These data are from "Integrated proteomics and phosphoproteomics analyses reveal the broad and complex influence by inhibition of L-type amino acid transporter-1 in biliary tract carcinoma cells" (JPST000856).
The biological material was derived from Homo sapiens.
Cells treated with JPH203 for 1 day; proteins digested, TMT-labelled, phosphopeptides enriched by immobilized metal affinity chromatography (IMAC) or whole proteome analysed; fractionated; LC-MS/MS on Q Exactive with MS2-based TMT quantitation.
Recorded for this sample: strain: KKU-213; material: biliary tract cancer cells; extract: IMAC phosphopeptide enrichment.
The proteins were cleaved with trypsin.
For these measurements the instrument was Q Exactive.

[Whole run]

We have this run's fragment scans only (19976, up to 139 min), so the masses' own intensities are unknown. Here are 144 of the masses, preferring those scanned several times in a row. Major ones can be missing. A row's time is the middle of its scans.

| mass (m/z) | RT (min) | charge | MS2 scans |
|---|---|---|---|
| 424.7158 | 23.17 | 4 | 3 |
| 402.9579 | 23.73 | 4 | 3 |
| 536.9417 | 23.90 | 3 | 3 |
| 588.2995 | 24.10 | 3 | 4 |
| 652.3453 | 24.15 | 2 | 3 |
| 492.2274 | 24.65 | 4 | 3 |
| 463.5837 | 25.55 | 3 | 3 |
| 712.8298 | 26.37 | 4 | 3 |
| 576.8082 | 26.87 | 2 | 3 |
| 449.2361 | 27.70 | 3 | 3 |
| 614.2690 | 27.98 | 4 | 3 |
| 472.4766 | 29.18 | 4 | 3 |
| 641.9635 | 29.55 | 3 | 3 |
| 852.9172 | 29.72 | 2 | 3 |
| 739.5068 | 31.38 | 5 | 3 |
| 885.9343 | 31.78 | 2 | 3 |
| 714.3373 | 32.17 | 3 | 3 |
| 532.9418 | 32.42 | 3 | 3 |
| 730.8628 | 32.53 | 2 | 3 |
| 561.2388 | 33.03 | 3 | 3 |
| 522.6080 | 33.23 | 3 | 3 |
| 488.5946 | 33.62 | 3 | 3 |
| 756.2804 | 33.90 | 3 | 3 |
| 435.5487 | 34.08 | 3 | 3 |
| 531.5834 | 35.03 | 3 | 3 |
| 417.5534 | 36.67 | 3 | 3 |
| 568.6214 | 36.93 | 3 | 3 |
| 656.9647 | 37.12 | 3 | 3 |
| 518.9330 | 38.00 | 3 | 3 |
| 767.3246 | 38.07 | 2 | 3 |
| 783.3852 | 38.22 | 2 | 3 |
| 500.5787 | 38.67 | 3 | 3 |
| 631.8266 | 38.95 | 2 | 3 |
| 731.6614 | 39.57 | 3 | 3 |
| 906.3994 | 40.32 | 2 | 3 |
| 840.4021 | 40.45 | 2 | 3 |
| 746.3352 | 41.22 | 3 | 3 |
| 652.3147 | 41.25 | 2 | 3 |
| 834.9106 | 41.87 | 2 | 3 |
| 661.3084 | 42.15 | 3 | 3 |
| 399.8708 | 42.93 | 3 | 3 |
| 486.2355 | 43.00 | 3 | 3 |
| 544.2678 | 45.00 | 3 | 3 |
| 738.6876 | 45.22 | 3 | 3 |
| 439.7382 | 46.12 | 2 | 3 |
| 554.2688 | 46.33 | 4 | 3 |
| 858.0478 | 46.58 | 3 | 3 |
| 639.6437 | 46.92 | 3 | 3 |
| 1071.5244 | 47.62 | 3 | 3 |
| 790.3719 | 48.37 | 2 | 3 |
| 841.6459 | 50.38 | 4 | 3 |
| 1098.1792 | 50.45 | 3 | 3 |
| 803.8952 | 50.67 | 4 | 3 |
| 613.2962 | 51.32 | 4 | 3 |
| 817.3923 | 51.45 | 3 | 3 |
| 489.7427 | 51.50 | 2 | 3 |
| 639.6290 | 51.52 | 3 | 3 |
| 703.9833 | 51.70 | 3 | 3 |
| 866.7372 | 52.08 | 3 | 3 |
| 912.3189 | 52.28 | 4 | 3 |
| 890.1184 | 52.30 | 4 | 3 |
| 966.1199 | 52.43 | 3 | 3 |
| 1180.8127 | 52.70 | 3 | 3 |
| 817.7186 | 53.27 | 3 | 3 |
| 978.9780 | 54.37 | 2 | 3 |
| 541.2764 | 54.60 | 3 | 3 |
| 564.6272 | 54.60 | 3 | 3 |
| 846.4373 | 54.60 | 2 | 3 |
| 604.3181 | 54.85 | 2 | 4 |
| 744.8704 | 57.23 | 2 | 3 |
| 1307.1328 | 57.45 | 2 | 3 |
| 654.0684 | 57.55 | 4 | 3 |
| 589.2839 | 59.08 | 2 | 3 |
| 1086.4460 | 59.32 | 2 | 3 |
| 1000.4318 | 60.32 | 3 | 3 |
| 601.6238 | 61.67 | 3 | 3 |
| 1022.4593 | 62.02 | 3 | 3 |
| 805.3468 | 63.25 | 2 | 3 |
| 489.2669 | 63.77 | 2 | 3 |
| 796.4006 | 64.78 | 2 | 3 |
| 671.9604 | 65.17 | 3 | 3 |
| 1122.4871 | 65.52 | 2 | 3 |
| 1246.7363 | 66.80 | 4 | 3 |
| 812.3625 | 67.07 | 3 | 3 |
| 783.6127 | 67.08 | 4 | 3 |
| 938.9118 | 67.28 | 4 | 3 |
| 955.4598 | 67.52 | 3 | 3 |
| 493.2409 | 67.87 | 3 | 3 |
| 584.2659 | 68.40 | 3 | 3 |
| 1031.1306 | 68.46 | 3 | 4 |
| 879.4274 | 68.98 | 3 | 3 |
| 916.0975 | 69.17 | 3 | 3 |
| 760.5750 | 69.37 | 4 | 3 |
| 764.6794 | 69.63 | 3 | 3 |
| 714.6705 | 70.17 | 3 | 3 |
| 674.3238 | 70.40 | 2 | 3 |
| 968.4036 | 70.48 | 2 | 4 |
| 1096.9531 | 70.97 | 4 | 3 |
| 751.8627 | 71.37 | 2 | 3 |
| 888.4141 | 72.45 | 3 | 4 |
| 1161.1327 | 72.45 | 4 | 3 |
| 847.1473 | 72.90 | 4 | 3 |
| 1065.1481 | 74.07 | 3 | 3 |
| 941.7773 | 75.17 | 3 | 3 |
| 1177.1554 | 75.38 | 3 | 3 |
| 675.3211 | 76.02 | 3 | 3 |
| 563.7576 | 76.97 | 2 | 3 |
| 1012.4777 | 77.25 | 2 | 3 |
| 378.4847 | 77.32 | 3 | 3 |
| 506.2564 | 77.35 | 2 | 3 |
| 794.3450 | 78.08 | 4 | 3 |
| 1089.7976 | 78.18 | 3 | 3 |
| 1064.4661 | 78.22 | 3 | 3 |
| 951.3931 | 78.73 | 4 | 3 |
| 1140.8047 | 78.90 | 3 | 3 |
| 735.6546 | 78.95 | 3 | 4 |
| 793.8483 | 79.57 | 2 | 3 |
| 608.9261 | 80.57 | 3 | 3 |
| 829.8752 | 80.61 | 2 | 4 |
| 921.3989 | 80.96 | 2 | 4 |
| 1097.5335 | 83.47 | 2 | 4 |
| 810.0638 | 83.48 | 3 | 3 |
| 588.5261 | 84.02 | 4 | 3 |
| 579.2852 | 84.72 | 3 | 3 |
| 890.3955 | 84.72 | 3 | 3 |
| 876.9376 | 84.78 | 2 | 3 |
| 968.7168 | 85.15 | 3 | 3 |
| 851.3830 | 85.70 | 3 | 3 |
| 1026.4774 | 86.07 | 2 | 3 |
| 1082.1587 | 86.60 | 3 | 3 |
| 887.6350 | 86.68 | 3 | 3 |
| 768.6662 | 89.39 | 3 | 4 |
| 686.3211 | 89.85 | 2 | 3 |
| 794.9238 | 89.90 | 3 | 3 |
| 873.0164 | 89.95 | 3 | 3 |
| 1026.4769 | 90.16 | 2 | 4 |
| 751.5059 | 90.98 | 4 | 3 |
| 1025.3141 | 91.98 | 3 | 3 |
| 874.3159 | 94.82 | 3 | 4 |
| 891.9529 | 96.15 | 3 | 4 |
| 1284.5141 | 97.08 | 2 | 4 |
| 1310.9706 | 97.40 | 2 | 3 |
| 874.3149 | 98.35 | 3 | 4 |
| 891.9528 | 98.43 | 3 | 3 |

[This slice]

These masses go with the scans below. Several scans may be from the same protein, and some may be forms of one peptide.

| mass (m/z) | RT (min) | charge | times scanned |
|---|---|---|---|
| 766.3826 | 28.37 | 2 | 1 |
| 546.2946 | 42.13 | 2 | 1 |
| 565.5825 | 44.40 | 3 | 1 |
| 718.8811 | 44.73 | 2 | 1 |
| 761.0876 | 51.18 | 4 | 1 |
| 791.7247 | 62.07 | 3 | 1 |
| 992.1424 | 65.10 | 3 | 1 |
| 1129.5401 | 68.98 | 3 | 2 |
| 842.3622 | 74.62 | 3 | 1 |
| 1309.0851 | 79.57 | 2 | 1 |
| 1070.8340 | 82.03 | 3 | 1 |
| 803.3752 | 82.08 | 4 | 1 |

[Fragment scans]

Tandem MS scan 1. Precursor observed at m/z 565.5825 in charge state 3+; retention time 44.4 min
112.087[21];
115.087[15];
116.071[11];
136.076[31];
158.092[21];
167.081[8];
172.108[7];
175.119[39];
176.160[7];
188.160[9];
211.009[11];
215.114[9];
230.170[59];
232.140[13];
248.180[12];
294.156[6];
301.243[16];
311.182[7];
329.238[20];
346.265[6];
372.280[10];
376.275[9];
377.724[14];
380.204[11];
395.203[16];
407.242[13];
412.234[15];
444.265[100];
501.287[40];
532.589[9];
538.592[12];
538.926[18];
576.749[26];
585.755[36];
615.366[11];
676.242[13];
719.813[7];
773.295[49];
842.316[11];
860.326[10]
What it could be: unidentified

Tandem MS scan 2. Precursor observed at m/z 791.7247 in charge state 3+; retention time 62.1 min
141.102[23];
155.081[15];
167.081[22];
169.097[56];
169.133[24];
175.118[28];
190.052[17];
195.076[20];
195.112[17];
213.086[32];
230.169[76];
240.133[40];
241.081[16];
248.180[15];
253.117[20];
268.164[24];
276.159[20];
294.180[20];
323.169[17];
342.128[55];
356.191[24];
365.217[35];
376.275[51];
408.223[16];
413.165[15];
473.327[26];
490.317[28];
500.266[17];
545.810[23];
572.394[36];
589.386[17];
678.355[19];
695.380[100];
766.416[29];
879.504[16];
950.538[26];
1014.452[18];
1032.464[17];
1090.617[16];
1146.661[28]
What it could be: {"[TMT6plex]-GSSET[Phospho]ETEPPVALAPGPAPTR": "35%", "[TMT6plex]-GSS[Phospho]ETETEPPVALAPGPAPTR": "25%", "[TMT6plex]-GS[Phospho]SETETEPPVALAPGPAPTR": "15%", "[TMT6plex]-GSSETET[Phospho]EPPVALAPGPAPTR": "10%"}
From: Steroid hormone receptor ERR1 (ESRRA, P11474)
Assigned peaks, assuming the first:
ion	m/z
y1	175.12
y7	695.38
y8	766.42
y9	879.50
y10	950.54
y12	1146.66
y3-17	356.19
y7-17	678.36
b8-98	1032.46
internal PVA	268.16
internal PPV	294.18
internal APGP	323.17
internal PPVA	365.22
whole tag	230.17

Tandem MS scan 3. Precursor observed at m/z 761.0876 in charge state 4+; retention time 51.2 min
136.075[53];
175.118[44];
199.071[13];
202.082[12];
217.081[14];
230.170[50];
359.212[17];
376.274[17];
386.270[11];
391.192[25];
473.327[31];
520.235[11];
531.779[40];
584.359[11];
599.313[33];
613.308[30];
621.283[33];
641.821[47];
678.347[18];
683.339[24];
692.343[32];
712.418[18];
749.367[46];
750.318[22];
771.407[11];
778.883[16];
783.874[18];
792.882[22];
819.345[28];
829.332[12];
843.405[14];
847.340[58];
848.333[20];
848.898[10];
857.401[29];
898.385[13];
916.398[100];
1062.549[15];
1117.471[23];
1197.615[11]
What it could be: {"[TMT6plex]-RGPNYTSGYGTNSELSNPS[Phospho]ETESER": "98%"}
From: RNA-binding protein FXR1 (FXR1, P51114)
Assigned peaks:
ion	m/z
y1	175.12
y3	391.19
y4	520.24
y5	621.28
y6	750.32
b1	386.27
b8	1062.55
b8^2	531.78
b9^2	613.31
b10^2	641.82
b11^2	692.34
b12^2	749.37
b13^2	792.88
b14^2	857.40
y7-98	819.35
y8-98	916.40
y10-98	1117.47
b11-18^2	683.34
b13-18^2	783.87
internal SE-18	199.07
internal NS	202.08
internal SE	217.08
immonium Y	136.08
whole tag	230.17

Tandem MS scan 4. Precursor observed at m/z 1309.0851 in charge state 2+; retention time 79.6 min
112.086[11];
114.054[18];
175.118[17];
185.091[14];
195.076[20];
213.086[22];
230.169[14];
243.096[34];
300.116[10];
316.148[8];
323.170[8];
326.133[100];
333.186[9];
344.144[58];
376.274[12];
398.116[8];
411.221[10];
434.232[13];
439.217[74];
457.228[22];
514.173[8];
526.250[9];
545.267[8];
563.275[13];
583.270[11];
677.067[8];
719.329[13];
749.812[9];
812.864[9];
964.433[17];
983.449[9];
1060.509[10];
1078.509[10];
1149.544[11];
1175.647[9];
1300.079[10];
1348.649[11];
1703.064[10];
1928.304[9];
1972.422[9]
What it could be: {"[Acetyl]-AETLSGLGDSGAAGAAALSSASS[Phospho]ETGTR": "60%", "[Acetyl]-AETLSGLGDSGAAGAAALSSAS[Phospho]SETGTR": "25%"}
From: Scaffold attachment factor B1 (SAFB, Q15424), if the peptide is right
Assigned peaks, assuming the first:
ion	m/z
y1	175.12
y3	333.19
y4	434.23
y5	563.28
b1	114.05
b2	243.10
b3	344.14
b4	457.23
y5-18	545.27
y7-98	719.33
y10-98	964.43
b3-18	326.13
b4-18	439.22
b5-18	526.25
b6-18	583.27
a3	316.15
prec-18^2	1300.08
immonium R-17	112.09

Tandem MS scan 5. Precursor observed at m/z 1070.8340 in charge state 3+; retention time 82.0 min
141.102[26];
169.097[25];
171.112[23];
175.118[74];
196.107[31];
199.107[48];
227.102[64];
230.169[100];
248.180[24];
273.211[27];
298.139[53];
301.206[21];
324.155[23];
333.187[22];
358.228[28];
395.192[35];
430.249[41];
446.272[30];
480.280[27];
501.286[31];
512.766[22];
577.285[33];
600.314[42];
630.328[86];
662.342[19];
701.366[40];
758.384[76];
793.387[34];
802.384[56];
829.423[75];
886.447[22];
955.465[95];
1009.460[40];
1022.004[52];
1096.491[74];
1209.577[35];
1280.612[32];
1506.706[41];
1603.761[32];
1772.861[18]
What it could be: {"[TMT6plex]-AEAEAGAGS[Phospho]PTSTPAPPEALSSEMSELSAR": "95%"}
From: Calmodulin-regulated spectrin-associated protein 3 (CAMSAP3, Q9P1Y5)
Assigned peaks:
ion	m/z
y1	175.12
y3	333.19
y4	446.27
y6	662.34
y7	793.39
y9	1009.46
y10	1096.49
y11	1209.58
y12	1280.61
y14	1506.71
y15	1603.76
y15^2	802.38
b1	301.21
b2	430.25
b3	501.29
b4	630.33
b5	701.37
b6	758.38
b7	829.42
b8	886.45
b9-98	955.47
a1	273.21
internal PA-28	141.10
internal PA	169.10
internal PT-28	171.11
internal PT	199.11
internal PE	227.10
internal PEA	298.14
internal PPE	324.16
internal APPE	395.19
whole tag	230.17

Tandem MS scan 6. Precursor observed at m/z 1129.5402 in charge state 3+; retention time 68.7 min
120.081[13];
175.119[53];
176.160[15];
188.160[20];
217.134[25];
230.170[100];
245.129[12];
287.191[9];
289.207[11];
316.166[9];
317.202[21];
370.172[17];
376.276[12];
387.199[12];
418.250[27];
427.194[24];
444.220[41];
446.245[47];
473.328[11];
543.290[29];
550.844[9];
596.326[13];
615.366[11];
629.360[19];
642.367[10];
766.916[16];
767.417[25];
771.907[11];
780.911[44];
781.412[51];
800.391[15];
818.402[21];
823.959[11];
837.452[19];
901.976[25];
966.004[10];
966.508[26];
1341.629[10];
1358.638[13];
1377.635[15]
What it could be: {"[TMT6plex]-SEPVK[TMT6plex]EESSELEQPFAQDTS[Phospho]SVGPDR": "40%", "[TMT6plex]-SEPVK[TMT6plex]EESSELEQPFAQDT[Phospho]SSVGPDR": "30%", "[TMT6plex]-SEPVK[TMT6plex]EESSELEQPFAQDTSS[Phospho]VGPDR": "30%"}
From: Scaffold attachment factor B1 (SAFB, Q15424) (or a close relative)
Assigned peaks, assuming the first:
ion	m/z
y1	175.12
y3	387.20
y4	444.22
b1	317.20
b2	446.25
b4	642.37
b7^2	629.36
b10^2	780.91
b11^2	837.45
b12^2	901.98
b13^2	966.00
y3-17	370.17
y4-17	427.19
y8-98	800.39
y13-98	1358.64
b10-18^2	771.91
a1	289.21
a2	418.25
internal PF-28	217.13
internal PF	245.13
internal PFA	316.17
immonium F	120.08
whole tag	230.17
b10^2 iso1	781.41

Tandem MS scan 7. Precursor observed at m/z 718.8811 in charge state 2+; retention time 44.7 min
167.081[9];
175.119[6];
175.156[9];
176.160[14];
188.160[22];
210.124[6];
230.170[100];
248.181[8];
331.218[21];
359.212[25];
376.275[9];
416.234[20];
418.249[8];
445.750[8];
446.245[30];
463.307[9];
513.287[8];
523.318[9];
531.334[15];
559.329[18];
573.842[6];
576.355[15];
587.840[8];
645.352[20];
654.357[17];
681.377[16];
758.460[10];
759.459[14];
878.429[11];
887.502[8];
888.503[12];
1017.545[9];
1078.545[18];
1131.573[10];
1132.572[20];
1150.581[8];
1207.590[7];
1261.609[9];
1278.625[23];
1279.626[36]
What it could be: {"[TMT6plex]-ESLVRM[Oxidation]M[Oxidation]PGR": "90%"}
From: Glycine dehydrogenase (decarboxylating), mitochondrial (GLDC, P23378)
Assigned peaks:
ion	m/z
y1	175.12
y7	878.43
y9	1078.55
b1	359.21
b2	446.25
b3	559.33
a1	331.22
a2	418.25
a3	531.33
whole tag	230.17

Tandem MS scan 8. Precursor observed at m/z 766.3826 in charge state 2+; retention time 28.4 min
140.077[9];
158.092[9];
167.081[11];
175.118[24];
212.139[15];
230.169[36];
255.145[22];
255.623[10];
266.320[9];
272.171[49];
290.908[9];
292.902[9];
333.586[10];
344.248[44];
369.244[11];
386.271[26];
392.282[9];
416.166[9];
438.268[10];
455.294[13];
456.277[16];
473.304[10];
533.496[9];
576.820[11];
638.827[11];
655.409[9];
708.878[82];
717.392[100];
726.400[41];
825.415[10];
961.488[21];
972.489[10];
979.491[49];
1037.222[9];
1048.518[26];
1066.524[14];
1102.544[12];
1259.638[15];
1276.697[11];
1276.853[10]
What it could be: {"[TMT6plex]-RS[Phospho]PGPGPSQSPR": "70%", "[TMT6plex]-RSPGPGPSQS[Phospho]PR": "20%"}
From: Calmodulin-regulated spectrin-associated protein 3 (CAMSAP3, Q9P1Y5)
Assigned peaks, assuming the first:
ion	m/z
y1	175.12
y2	272.17
y8	825.42
y10	979.49
b1	386.27
y1-17	158.09
y2-17	255.15
y10-18	961.49
y11-98	1048.52
b2-98	455.29
prec-98^2	717.39
whole tag	230.17

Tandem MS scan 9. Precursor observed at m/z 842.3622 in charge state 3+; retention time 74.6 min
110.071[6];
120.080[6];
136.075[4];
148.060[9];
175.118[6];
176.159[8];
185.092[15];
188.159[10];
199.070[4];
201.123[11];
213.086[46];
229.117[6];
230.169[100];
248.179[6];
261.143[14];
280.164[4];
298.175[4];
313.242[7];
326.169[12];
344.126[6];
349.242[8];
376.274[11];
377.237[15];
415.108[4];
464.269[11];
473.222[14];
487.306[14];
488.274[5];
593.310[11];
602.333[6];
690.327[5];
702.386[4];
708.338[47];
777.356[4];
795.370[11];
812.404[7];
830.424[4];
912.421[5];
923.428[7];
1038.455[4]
What it could be: {"[TMT6plex]-FSEDSQDS[Phospho]DDEK[TMT6plex]MPDLE": "99%"}
From: Isoform 4 of Prostaglandin E synthase 3 (PTGES3, Q15185-4)
Assigned peaks:
ion	m/z
y1	148.06
y2	261.14
y4	473.22
b1	377.24
b2	464.27
b3	593.31
b4	708.34
b5	795.37
b6	923.43
b7	1038.46
b4-18	690.33
b5-18	777.36
b12-98^2	912.42
a1	349.24
internal PDL	326.17
internal MPD	344.13
internal DEK[TMT6plex]	602.33
immonium F	120.08
whole tag	230.17

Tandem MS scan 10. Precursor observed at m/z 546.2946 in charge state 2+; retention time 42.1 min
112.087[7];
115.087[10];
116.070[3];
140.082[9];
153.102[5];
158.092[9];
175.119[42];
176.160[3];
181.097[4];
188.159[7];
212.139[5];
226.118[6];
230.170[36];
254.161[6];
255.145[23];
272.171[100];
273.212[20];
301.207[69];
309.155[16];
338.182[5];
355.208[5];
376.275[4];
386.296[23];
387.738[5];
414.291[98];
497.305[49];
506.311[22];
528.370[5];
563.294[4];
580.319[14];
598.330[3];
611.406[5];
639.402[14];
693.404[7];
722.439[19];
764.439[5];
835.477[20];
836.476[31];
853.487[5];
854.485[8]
What it could be: {"[TMT6plex]-ALPQT[Phospho]PR": "85%"}
Assigned peaks:
ion	m/z
y1	175.12
y2	272.17
b1	301.21
b2	414.29
b4	639.40
y1-17	158.09
y2-18	254.16
y2-17	255.15
y3-98	355.21
y5-98	580.32
y6-98	693.40
b5-98	722.44
a1	273.21
a2	386.30
a4	611.41
prec-98^2	497.31
internal PQ	226.12
immonium R-17	112.09
whole tag	230.17

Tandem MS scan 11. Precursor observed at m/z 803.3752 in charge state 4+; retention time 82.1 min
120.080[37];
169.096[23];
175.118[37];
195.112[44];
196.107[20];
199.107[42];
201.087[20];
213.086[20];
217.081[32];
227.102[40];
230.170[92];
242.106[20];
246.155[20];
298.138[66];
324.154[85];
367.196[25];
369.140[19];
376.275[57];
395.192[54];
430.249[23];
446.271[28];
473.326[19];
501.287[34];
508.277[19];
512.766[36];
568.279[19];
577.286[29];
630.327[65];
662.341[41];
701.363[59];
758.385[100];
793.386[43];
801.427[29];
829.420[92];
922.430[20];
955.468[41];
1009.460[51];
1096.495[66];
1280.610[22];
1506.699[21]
Same neutral mass as scan 5, at another charge and at about the same time. Recurring here: that scan's y1, y4, y6, y7, y9, y10, y12 and y14.
What it could be: {"[TMT6plex]-AEAEAGAGS[Phospho]PTSTPAPPEALSSEMSELSAR": "95%"}
From: Calmodulin-regulated spectrin-associated protein 3 (CAMSAP3, Q9P1Y5)
Assigned peaks:
ion	m/z
y1	175.12
y2	246.16
y4	446.27
y6	662.34
y7	793.39
y8	922.43
y9	1009.46
y10	1096.50
y12	1280.61
y14	1506.70
b2	430.25
b3	501.29
b4	630.33
b5	701.36
b6	758.39
b7	829.42
b9-98	955.47
a7	801.43
internal PA	169.10
internal PP	195.11
internal PT	199.11
internal EA	201.09
internal SE	217.08
internal PE	227.10
internal PEA	298.14
internal PPE	324.15
internal TPAP	367.20
internal APPE	395.19
internal PPEAL	508.28
whole tag	230.17

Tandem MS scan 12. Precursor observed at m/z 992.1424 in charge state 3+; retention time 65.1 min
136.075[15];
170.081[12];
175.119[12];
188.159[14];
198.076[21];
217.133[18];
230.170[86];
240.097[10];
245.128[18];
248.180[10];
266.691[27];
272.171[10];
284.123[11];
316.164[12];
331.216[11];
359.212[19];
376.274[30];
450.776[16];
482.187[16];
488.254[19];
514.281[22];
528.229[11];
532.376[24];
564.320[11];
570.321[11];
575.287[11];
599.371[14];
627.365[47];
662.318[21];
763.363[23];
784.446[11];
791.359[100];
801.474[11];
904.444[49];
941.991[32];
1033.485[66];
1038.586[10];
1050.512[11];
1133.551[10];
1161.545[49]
What it could be: {"[TMT6plex]-EESSELEQPFAQDTSS[Phospho]VGPDRK[TMT6plex]": "35%", "[TMT6plex]-EESSELEQPFAQDT[Phospho]SSVGPDRK[TMT6plex]": "35%", "[TMT6plex]-EESSELEQPFAQDTS[Phospho]SVGPDRK[TMT6plex]": "30%"}
From: Scaffold attachment factor B1 (SAFB, Q15424) (or a close relative)
Assigned peaks, assuming the first:
ion	m/z
y1	376.27
y2	532.38
y2^2	266.69
y5	801.47
y6^2	450.78
b1	359.21
b2	488.25
b3	575.29
b4	662.32
b5	791.36
b6	904.44
b7	1033.49
b8	1161.55
y5-17	784.45
y7-17	1050.51
a1	331.22
a5	763.36
a8	1133.55
internal PF-28	217.13
internal PF	245.13
internal PFA	316.16
whole tag	230.17

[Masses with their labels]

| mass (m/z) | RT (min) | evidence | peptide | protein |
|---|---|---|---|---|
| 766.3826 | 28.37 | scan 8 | [TMT6plex]-RS[Phospho]PGPGPSQSPR (site uncertain) | CAMSAP3 |
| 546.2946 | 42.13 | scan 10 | [TMT6plex]-ALPQT[Phospho]PR | - |
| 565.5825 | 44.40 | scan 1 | not assigned | - |
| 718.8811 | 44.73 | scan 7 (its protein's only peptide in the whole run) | [TMT6plex]-ESLVRM[Oxidation]M[Oxidation]PGR | GLDC (rests on one peptide) |
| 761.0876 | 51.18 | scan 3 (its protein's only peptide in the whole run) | [TMT6plex]-RGPNYTSGYGTNSELSNPS[Phospho]ETESER | FXR1 (rests on one peptide) |
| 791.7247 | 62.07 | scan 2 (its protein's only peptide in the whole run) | [TMT6plex]-GSSET[Phospho]ETEPPVALAPGPAPTR (site uncertain) | ESRRA (rests on one peptide) |
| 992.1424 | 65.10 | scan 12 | [TMT6plex]-EESSELEQPFAQDTSS[Phospho]VGPDRK[TMT6plex] (site uncertain) | SAFB (or a close relative) |
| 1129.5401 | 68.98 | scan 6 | [TMT6plex]-SEPVK[TMT6plex]EESSELEQPFAQDTS[Phospho]SVGPDR (site uncertain) | SAFB (or a close relative) |
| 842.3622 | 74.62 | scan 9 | [TMT6plex]-FSEDSQDS[Phospho]DDEK[TMT6plex]MPDLE | PTGES3 |
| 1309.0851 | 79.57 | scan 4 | [Acetyl]-AETLSGLGDSGAAGAAALSSASS[Phospho]ETGTR (uncertain) | SAFB, if the peptide is right |
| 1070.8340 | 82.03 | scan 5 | [TMT6plex]-AEAEAGAGS[Phospho]PTSTPAPPEALSSEMSELSAR | CAMSAP3 |
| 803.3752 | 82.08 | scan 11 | [TMT6plex]-AEAEAGAGS[Phospho]PTSTPAPPEALSSEMSELSAR | CAMSAP3 |

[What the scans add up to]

- Scans 5, 8 and 11: 2 peptides of Calmodulin-regulated spectrin-associated protein 3 (CAMSAP3, Q9P1Y5). These scans cover residues 577-606 and 768-779 of its 1249 residues.
- Scans 6 and 12: 2 peptides of Scaffold attachment factor B1 (SAFB, Q15424). These scans cover residues 227-253 of its 915 residues. Each could also come from a close relative. Scan 4 may belong here too.